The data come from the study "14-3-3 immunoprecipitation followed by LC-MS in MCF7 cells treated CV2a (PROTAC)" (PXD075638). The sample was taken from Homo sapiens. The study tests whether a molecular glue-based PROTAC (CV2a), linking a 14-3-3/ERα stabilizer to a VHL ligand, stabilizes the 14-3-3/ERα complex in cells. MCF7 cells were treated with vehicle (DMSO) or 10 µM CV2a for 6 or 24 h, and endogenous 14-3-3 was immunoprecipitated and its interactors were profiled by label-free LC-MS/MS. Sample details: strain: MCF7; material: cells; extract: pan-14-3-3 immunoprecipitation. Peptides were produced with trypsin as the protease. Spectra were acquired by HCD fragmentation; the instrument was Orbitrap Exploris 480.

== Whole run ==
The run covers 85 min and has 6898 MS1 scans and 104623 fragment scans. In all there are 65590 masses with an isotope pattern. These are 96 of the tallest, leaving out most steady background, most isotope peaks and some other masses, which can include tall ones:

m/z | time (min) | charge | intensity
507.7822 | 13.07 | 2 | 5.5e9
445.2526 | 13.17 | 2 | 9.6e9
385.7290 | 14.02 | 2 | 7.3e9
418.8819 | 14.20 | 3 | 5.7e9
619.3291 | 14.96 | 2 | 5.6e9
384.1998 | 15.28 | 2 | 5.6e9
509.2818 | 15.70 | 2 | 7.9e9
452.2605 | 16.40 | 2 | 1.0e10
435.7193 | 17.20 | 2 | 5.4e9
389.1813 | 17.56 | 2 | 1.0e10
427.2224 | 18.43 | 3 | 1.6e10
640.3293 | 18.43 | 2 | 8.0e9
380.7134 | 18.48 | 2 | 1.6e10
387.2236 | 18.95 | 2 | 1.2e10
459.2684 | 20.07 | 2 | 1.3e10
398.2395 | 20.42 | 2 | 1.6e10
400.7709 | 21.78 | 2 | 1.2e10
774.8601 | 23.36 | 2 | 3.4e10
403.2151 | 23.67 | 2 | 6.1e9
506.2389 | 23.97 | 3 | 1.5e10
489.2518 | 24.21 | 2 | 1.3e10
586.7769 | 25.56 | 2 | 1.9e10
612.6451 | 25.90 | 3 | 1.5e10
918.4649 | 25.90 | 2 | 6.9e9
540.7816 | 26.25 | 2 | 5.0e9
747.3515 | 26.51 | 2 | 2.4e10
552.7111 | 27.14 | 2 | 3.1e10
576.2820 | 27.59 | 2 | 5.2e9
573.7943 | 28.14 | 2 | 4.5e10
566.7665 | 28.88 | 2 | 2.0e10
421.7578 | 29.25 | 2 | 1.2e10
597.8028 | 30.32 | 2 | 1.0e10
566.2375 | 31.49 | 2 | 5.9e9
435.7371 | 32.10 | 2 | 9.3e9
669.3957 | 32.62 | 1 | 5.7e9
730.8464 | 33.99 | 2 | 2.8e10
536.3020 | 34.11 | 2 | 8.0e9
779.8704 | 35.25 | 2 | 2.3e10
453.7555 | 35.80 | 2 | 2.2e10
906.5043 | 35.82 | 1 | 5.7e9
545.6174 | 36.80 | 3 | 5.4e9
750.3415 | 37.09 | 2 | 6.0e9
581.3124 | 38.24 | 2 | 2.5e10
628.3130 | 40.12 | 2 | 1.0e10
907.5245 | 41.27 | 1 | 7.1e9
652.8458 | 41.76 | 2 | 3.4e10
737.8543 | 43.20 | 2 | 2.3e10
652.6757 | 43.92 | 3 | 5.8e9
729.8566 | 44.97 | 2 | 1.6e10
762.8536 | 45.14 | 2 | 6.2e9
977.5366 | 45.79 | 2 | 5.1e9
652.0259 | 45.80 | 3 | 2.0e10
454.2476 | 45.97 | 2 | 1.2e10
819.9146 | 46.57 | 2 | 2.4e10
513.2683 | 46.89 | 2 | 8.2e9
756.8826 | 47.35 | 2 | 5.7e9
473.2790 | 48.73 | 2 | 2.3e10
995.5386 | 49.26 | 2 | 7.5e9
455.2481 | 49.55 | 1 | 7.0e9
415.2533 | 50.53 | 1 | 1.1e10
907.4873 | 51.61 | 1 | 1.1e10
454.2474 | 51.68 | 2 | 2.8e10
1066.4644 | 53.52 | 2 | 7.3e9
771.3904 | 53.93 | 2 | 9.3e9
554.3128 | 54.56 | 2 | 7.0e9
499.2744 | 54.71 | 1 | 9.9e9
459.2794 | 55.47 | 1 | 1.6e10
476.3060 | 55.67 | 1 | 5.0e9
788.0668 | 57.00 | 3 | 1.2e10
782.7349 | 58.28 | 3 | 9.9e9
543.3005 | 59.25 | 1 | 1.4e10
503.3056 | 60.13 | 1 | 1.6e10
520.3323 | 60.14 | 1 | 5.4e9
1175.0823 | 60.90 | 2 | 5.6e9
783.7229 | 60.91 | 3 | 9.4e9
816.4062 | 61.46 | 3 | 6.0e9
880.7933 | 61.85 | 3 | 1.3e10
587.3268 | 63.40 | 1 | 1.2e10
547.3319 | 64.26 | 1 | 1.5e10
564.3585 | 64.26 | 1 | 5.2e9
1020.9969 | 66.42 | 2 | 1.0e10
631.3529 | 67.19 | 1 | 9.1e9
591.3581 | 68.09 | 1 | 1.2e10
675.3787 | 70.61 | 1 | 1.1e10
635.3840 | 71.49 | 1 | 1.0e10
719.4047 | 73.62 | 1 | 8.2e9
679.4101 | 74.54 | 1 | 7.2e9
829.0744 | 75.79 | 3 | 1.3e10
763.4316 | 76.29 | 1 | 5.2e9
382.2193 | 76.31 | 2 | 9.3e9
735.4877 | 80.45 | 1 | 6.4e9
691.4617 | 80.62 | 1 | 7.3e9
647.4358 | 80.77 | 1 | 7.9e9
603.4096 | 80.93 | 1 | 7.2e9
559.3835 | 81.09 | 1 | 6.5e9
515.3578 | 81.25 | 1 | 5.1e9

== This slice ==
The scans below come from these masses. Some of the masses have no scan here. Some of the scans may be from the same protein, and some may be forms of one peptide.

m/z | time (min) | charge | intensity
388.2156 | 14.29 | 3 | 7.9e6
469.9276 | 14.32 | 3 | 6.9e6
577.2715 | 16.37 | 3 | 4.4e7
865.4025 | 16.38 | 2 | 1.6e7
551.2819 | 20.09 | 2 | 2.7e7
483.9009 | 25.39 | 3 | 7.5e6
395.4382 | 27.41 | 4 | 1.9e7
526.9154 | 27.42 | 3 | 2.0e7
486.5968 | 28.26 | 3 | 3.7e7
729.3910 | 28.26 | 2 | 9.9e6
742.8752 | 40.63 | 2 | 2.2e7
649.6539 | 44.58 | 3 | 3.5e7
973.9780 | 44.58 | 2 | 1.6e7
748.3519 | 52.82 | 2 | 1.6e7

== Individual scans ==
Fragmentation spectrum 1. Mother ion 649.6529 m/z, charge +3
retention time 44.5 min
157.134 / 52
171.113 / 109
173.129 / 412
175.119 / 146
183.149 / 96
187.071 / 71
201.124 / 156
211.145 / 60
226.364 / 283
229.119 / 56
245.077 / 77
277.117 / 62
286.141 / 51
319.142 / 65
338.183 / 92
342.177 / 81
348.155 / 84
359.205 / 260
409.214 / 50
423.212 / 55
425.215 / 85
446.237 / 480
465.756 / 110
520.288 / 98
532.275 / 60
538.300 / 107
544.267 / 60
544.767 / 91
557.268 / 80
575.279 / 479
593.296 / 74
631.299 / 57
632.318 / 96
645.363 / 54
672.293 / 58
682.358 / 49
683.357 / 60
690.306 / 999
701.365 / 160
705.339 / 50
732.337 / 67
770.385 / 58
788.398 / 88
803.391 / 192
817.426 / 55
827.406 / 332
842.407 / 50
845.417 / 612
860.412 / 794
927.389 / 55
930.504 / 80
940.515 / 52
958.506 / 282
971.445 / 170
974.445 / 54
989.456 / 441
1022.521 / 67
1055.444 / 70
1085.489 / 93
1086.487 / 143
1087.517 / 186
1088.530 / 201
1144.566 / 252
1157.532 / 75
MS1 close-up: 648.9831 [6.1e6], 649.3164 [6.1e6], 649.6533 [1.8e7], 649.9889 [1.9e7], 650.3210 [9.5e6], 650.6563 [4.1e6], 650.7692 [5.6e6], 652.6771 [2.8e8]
Sequences that fit:
- ISHSLYSGIEGLDESPSR (prob. 0.99)
What each peak is: y6 (690.306) | y8 (860.412) | b8 (845.417) | y4 (446.237) | y5 (575.279) | y9 (989.456) | a2 (173.129) | b8-H2O (827.406) | b9 (958.506) | y3 (359.205) | b11 (1144.566) | y7 (803.391) | y9-H2O (971.445) | b6 (701.365) | b2 (201.124) | y1 (175.119) | int GI (171.113) | b5 (538.300) | b5-H2O (520.288) | b3 (338.183) | b7 (788.398) | b4 (425.215) | y3-NH3 (342.177) | a9 (930.504) | y5-H2O (557.268) | int DE (245.077) | int EG (187.071) | b6-H2O (683.357) | y6-H2O (672.293) | b7-H2O (770.385) | int LD (229.119) | b8 2+ (423.212) | a8 (817.426) | int GLD (286.141) | y8-H2O (842.407) | y13 2+ (705.339)

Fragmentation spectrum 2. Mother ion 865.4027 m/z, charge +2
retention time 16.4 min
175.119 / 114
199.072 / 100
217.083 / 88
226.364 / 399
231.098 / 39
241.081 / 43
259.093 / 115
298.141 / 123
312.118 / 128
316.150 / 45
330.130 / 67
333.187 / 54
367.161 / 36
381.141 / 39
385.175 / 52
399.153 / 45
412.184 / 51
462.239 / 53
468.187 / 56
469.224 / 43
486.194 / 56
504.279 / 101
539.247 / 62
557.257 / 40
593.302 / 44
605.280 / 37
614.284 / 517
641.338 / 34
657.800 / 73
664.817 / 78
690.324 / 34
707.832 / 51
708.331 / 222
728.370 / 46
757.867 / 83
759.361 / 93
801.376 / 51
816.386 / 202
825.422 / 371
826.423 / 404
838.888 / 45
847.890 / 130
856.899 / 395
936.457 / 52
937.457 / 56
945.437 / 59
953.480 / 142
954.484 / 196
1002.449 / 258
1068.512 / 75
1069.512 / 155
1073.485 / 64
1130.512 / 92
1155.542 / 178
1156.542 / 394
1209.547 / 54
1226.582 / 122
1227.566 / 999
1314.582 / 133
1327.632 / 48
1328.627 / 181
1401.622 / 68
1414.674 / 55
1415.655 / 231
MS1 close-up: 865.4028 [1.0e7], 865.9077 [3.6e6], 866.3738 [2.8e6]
Sequences that fit:
- ESVSTASDQPSHSLER (prob. 0.99)
What each peak is: prec-NH3 2+ (856.899) | y7 (825.422) | b10 (1002.449) | y10 (1155.542) | y8 (953.480) | b3-H2O (298.141) | y11 (1226.582) | y1 (175.119) | y4 (504.279) | b2-H2O (199.072) | b2 (217.083) | y9 (1068.512) | y8-NH3 isotope (937.457) | y13 (1414.674) | y11-NH3 (1209.547) | b4-H2O (385.175) | y8-NH3 (936.457) | y13 2+ (707.832) | y12 (1327.632) | y6 (728.370) | b3 (316.150) | b6-H2O (557.257) | y11-NH3 2+ (605.280) | y5 (641.338)

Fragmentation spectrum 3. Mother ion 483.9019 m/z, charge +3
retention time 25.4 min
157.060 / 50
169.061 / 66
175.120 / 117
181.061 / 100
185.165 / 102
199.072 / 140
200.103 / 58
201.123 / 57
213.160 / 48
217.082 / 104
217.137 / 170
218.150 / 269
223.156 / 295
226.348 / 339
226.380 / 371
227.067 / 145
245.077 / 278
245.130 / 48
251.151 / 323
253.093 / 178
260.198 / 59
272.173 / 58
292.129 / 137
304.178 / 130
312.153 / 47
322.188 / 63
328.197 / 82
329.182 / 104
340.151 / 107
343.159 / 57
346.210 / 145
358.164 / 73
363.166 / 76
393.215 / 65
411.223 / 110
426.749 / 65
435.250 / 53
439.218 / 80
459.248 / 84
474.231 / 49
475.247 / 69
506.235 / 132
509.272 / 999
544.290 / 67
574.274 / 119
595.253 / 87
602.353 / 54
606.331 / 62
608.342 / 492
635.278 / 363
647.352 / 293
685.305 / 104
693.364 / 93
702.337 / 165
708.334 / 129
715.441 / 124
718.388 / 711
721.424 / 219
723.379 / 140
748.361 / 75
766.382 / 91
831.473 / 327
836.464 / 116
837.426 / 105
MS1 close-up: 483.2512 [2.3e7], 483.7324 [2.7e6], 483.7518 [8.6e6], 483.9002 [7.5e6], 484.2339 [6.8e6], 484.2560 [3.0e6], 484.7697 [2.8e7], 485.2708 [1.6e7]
Sequences that fit:
- RDYAEIQDFHR (prob. 0.90)
What each peak is: b5 (635.278) | y5 (702.337) | b4 (506.235) | y4 (574.274) | y1 (175.120) | y5-NH3 (685.305) | y3 (459.248) | b6 (748.361) | y5-NH3 2+ (343.159)

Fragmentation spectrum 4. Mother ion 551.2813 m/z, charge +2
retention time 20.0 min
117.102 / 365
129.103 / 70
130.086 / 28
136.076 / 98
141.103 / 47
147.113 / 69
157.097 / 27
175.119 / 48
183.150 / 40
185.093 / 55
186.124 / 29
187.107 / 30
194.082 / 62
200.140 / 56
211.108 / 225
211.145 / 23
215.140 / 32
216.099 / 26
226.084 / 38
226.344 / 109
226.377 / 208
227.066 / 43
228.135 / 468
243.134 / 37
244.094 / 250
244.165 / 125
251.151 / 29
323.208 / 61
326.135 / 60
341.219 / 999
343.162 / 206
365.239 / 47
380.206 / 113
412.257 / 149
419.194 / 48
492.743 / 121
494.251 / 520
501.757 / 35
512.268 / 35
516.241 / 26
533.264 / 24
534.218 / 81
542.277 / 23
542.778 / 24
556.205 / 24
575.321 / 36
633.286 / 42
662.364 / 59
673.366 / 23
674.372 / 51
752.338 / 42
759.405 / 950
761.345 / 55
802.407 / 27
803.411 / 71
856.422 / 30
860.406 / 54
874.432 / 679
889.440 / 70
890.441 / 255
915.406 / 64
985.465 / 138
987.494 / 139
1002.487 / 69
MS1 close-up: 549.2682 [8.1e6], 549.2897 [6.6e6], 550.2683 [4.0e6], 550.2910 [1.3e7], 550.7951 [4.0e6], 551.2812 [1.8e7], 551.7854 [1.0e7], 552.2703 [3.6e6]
Sequences that fit:
- VQDPSYAPPK (prob. 0.99)
What each peak is: y3 (341.219) | y7 (759.405) | y8 (874.432) | b2 (228.135) | int QD (244.094) | b2-NH3 (211.108) | b3 (343.162) | y4 (412.257) | y9-NH3 (985.465) | y2 (244.165) | y9-H2O 2+ (492.743) | y7 2+ (380.206) | imm. Y (136.076) | y1-H2O (129.103) | y9 (1002.487) | y1 (147.113) | y3-H2O (323.208) | b3-NH3 (326.135) | a2 (200.140) | b7 (761.345) | int PS (185.093) | int PSYA (419.194) | y5 (575.321) | y8-H2O (856.422) | y1-NH3 (130.086) | int PS-CO (157.097) | int QD-CO (216.099) | prec-H2O 2+ isotope (542.778) | prec-H2O 2+ (542.277)

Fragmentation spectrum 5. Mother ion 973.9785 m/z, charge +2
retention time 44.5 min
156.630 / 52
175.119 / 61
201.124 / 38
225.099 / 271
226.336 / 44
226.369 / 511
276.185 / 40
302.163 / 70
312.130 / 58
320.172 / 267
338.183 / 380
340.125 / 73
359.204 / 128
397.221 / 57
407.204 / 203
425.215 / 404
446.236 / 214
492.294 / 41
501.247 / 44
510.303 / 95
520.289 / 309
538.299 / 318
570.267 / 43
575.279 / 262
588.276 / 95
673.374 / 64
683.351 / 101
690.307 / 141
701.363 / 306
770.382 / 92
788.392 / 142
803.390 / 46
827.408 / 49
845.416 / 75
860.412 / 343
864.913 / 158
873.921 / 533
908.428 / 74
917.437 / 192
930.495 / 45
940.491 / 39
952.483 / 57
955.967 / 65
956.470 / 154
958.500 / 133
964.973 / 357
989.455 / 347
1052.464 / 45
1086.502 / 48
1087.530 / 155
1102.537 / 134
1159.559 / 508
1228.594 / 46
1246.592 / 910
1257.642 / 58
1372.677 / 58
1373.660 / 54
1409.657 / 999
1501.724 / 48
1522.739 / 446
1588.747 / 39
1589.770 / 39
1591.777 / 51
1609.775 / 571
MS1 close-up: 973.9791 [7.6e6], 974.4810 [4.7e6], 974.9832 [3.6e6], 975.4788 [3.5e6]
The same neutral mass as scan 1, in a different charge state and at about the same time. Shared peaks include scan 1's y1, y3, y4, y5, y6, y7, y8 and y9.
Sequences that fit:
- ISHSLYSGIEGLDESPSR (prob. 0.99)
What each peak is: y13 (1409.657) | y12 (1246.592) | y15 (1609.775) | y16 2+ (873.921) | y11 (1159.559) | y14 (1522.739) | b4 (425.215) | b3 (338.183) | prec-H2O 2+ (964.973) | y9 (989.455) | y8 (860.412) | b5 (538.299) | b5-H2O (520.289) | b6 (701.363) | int SH (225.099) | b3-H2O (320.172) | y5 (575.279) | y4 (446.236) | b4-H2O (407.204) | y17 2+ (917.437) | y16-H2O 2+ (864.913) | b7 (788.392) | y6 (690.307) | y10 (1102.537) | b9 (958.500) | y3 (359.204) | b6-H2O (683.351) | a5 (510.303) | b7-H2O (770.382) | b8 (845.416) | y17-H2O 2+ (908.428) | y1 (175.119) | b13 (1372.677) | b12 (1257.642) | int SHS (312.130) | a4 (397.221) | b8-H2O (827.408) | b14 (1501.724) | y7 (803.390) | int HSLY (501.247) | b15 (1588.747) | b9-H2O (940.491) | b2 (201.124)

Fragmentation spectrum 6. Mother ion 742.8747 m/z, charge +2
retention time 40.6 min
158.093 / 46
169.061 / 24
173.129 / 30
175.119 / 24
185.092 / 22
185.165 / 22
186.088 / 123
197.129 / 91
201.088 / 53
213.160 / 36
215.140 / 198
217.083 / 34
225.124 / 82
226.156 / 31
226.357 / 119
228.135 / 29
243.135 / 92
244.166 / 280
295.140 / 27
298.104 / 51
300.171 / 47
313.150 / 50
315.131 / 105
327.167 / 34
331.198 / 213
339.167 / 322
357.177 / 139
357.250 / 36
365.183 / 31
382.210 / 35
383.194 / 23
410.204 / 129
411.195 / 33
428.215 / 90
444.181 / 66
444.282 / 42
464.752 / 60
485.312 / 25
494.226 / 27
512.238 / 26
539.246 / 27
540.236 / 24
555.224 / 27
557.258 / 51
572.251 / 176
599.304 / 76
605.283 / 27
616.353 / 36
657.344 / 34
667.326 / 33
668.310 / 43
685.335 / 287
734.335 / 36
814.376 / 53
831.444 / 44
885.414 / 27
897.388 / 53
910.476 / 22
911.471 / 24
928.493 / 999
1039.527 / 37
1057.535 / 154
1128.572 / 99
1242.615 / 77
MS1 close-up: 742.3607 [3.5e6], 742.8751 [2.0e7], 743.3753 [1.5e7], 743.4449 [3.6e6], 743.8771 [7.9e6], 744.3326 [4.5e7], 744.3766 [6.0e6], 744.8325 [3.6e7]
Sequences that fit:
- ELNAEPSQMQIPK (prob. 0.99)
What each peak is: y8 (928.493) | b3-H2O (339.167) | int PSQMQI (685.335) | y2 (244.166) | a2 (215.140) | int PSQMQ (572.251) | y9 (1057.535) | b3 (357.177) | b4-H2O (410.204) | int NA (186.088) | int NAE (315.131) | y10 (1128.572) | b2 (243.135) | b4 (428.215) | b2-H2O (225.124) | y11 (1242.615) | y8 2+ (464.752) | int AE (201.088) | b5 (557.258) | int PSQ (313.150) | int NA-CO (158.093) | y7 (831.444) | y9-H2O (1039.527) | y5 (616.353) | y3 (357.250) | y2-H2O (226.156) | int LN (228.135) | b5-H2O (539.246) | int PSQ-H2O (295.140) | y4 (485.312) | y8-NH3 (911.471) | b5-NH3 (540.236) | int PS (185.092) | y8-H2O (910.476)

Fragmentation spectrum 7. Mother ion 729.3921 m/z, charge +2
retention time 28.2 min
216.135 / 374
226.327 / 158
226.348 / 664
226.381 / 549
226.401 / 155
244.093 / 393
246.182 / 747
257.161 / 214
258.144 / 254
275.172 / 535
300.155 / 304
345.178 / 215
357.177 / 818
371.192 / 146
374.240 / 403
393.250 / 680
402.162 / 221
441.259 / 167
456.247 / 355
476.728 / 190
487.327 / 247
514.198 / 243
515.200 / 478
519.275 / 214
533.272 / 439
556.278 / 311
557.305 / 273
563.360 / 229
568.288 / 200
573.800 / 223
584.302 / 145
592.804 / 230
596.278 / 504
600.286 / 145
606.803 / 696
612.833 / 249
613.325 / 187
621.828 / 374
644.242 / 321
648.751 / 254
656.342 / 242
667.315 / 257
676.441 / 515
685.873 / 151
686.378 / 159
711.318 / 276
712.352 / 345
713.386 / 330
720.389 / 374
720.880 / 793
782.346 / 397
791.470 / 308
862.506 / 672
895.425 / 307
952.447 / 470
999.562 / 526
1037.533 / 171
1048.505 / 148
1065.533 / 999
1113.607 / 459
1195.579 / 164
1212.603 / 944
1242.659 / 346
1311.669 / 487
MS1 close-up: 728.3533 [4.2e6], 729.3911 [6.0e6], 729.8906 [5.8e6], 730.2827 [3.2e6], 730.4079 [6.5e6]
Sequences that fit:
- SKENHADLGIFVK (prob. 0.99)
What each peak is: b10 (1065.533) | b11 (1212.603) | int ADLG (357.177) | prec-NH3 2+ (720.880) | y2 (246.182) | b11 2+ (606.803) | y3 (393.250) | y8 (862.506) | y9 (999.562) | y6 (676.441) | b5 (596.278) | b12 (1311.669) | b9 (952.447) | y10 (1113.607) | b10 2+ (533.272) | b7 (782.346) | int EN (244.093) | b2 (216.135) | y11 2+ (621.828) | prec-H2O 2+ (720.389) | y11 (1242.659) | y7 (791.470) | b8 (895.425) | int ADL (300.155) | y10 2+ (557.305) | b6 (667.315) | int KE (258.144) | b12 2+ (656.342) | y5 (563.360) | b3 (345.178) | a5 (568.288) | b9 2+ (476.728) | a10 (1037.533) | b11-NH3 (1195.579) | y12 2+ isotope (686.378) | y12 2+ (685.873) | b10-NH3 (1048.505)

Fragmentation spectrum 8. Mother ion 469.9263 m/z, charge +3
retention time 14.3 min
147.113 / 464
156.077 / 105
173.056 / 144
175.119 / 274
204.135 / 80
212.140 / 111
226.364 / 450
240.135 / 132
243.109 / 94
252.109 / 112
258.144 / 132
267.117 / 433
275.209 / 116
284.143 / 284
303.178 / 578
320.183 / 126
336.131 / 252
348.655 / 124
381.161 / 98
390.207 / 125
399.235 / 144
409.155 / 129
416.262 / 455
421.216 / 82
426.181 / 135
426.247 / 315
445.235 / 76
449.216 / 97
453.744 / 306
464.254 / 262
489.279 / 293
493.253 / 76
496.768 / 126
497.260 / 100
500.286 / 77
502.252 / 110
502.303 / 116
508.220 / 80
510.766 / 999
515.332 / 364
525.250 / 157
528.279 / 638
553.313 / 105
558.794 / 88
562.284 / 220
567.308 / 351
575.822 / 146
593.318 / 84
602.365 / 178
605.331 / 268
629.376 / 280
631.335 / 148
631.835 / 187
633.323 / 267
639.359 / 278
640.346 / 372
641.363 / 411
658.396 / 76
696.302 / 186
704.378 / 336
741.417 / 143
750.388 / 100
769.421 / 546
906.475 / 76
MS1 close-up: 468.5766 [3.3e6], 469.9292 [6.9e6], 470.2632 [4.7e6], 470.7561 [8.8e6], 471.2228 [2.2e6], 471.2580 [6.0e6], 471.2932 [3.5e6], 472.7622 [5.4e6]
Sequences that fit:
- RIEELQHNLQK (prob. 0.90)
What each peak is: b8 2+ (510.766) | b4 (528.279) | b6 (769.421) | y1 (147.113) | b5 (641.363) | b9 2+ (567.308) | b7 2+ (453.744) | y5 (639.359) | prec-NH3 3+ (464.254) | b10 2+ isotope (631.835) | b10 2+ (631.335) | b3 (399.235) | y2-NH3 (258.144) | y5 2+ (320.183) | y4 (502.303) | b8-NH3 2+ (502.252) | y6-NH3 (750.388) | b9-NH3 2+ (558.794) | a4 (500.286) | b7 (906.475) | b7-NH3 2+ (445.235) | int LQHN (493.253)

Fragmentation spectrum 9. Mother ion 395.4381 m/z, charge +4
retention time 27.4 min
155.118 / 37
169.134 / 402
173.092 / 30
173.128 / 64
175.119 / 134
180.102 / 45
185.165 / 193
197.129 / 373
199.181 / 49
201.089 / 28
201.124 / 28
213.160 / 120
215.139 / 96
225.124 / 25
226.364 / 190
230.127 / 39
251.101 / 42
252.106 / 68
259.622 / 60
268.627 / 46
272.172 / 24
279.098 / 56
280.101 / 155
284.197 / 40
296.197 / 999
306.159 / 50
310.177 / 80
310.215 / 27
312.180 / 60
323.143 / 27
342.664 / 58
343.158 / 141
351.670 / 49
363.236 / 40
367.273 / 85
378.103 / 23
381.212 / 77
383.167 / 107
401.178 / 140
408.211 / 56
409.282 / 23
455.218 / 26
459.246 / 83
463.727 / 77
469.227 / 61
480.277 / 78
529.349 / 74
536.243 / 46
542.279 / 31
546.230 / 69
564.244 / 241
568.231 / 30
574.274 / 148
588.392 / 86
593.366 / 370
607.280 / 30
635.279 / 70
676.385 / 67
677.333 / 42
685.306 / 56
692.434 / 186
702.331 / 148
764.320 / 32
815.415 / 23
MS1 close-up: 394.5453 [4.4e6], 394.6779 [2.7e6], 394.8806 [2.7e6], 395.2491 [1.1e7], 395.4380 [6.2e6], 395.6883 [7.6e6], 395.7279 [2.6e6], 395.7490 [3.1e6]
Relative to scan 3, this peptide measures about 129.04 Da heavier. Shared peaks include scan 3's y1, y3, y4 and y5. Shifted by that mass: that scan's b4 to 635.279 (b5 here), b5 to 764.320 (b6 here).
Sequences that fit:
- ERDYAEIQDFHR (prob. 0.99)
What each peak is: b4 (564.244) | y4 (574.274) | y5 (702.331) | y5-NH3 2+ (343.158) | b3 (401.178) | y1 (175.119) | b3-H2O (383.167) | y3 (459.246) | y7-H2O 2+ (463.727) | b5 (635.279) | b4-H2O (546.230) | y2 (312.180) | y5-H2O 2+ (342.664) | y5-NH3 (685.306) | y6 2+ (408.211) | y5 2+ (351.670) | a4 (536.243) | y3 2+ (230.127) | b6 (764.320) | a5 (607.280) | y6 (815.415)

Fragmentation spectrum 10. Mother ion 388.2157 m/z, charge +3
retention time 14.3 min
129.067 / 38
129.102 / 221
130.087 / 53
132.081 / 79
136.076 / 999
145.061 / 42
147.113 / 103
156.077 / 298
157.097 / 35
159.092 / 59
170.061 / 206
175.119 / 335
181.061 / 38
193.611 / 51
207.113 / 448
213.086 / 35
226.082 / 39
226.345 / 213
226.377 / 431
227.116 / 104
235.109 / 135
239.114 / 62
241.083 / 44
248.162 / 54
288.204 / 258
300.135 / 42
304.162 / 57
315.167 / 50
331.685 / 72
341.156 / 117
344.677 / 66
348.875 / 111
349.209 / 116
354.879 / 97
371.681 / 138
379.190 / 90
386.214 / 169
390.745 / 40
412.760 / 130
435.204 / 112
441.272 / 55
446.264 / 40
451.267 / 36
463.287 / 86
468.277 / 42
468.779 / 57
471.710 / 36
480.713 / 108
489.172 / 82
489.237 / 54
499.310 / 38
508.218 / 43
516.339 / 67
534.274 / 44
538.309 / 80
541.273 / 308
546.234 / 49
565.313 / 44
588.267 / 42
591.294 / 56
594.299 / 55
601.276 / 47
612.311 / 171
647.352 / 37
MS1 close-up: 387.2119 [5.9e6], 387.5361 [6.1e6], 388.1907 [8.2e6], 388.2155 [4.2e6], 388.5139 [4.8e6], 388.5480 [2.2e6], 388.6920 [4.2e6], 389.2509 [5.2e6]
Sequences that fit:
- SGADKEILTTK (prob. 0.90)
What each peak is: y1-H2O (129.102) | y3 (349.209) | y1 (147.113) | y10 2+ (538.309) | y2 (248.162) | y1-NH3 (130.087) | b6 (588.267) | b2 (145.061)

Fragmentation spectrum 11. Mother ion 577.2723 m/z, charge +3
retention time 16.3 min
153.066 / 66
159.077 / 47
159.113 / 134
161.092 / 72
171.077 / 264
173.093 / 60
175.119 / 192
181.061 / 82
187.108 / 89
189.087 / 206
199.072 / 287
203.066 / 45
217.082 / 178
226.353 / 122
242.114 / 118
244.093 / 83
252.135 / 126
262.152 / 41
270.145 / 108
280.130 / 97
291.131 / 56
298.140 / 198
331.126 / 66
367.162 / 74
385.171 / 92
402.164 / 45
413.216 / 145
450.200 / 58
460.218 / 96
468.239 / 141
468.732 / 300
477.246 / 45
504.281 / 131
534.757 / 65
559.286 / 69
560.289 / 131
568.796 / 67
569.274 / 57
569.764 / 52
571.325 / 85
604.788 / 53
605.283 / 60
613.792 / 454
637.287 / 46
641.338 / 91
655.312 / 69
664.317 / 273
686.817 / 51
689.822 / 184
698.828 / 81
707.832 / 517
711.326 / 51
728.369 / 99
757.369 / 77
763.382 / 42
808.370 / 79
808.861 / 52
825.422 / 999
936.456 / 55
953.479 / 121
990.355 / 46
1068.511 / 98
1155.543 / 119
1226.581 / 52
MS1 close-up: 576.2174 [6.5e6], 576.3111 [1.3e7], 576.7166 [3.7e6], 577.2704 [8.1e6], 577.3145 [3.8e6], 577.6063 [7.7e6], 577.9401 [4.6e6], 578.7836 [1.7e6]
Same neutral mass as scan 2, at another charge and at about the same time. Recurring here: that scan's y5, y6, y7, y8, y9, y10, y11 and y13 2+.
Sequences that fit:
- ESVSTASDQPSHSLER (prob. 0.99)
What each peak is: y7 (825.422) | y13 2+ (707.832) | y11 2+ (613.792) | y8-NH3 2+ (468.732) | b2-H2O (199.072) | y12 2+ (664.317) | a2 (189.087) | b3-H2O (298.140) | y1 (175.119) | b2 (217.082) | y7 2+ (413.216) | y8-H2O 2+ (468.239) | int SV-CO (159.113) | y4 (504.281) | y8 (953.479) | y10 (1155.543) | y6 (728.369) | y9 (1068.511) | b4-H2O (385.171) | y5 (641.338) | int SV (187.108) | int DQ (244.093) | y13-H2O 2+ (698.828) | y14 2+ (757.369) | y12-H2O 2+ (655.312) | int SDQ (331.126) | y9 2+ (534.757) | int TA (173.093) | y11-NH3 2+ (605.283) | y10-H2O 2+ (569.274) | y8-NH3 (936.456) | y11-H2O 2+ (604.788) | y10-NH3 2+ (569.764) | y11 (1226.581) | int AS (159.077) | int ASDQ (402.164) | int SD (203.066) | y8 2+ (477.246)

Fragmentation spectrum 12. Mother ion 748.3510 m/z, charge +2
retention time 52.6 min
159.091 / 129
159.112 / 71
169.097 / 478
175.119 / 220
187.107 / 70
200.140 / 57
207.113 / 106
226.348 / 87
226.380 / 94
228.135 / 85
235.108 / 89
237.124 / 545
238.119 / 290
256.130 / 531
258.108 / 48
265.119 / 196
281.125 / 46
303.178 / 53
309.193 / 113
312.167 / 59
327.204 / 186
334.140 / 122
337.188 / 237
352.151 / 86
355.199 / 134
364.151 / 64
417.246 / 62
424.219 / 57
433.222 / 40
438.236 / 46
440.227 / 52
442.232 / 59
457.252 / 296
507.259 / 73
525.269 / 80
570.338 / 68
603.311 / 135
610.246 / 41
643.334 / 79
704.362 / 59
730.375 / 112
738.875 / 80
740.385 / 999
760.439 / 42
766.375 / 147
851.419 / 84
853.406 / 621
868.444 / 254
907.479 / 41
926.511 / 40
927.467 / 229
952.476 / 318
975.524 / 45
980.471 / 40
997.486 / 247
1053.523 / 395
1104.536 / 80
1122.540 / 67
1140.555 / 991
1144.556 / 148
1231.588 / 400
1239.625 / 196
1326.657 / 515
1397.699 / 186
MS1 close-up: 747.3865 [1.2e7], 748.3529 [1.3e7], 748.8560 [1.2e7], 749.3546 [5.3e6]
Sequences that fit:
- TYSFEQPWPNAR (prob. 0.99)
What each peak is: y6 (740.385) | a2 (237.124) | y10 (1231.588) | y4 (457.252) | y7 (868.444) | y8 (997.486) | y1 (175.119) | b2 (265.119) | y9 (1144.556) | imm. W (159.091) | b3-H2O (334.140) | b3 (352.151) | y7-NH3 (851.419) | y5 (643.334) | int SFE (364.151) | y4-NH3 (440.227) | b5-H2O (610.246)

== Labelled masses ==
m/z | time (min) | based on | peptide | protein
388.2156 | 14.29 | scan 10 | SGADKEILTTK | ANKRD40
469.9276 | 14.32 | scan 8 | RIEELQHNLQK | HOOK2
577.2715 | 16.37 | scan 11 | ESVSTASDQPSHSLER | PARD3
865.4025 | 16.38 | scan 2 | ESVSTASDQPSHSLER | PARD3
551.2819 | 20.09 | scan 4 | VQDPSYAPPK | PARD3
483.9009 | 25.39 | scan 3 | RDYAEIQDFHR | PARD3
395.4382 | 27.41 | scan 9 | ERDYAEIQDFHR | PARD3
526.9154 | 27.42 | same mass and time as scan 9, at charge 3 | ERDYAEIQDFHR | PARD3
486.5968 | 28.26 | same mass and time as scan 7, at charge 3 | SKENHADLGIFVK | PARD3
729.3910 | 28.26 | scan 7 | SKENHADLGIFVK | PARD3
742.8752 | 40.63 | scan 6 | ELNAEPSQMQIPK | PARD3
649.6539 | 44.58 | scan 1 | ISHSLYSGIEGLDESPSR | PARD3
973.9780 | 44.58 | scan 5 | ISHSLYSGIEGLDESPSR | PARD3
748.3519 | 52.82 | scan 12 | TYSFEQPWPNAR | PARD3

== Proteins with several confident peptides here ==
- Scans 1, 2, 3, 4, 5, 6, 7, 9, 11 and 12: 8 peptides of Partitioning defective 3 homolog (PARD3, Q8TEW0). These scans cover residues 555-567, 610-622, 714-731, 961-976, 1077-1088, 1176-1187 and 1316-1325 of its 1356 residues.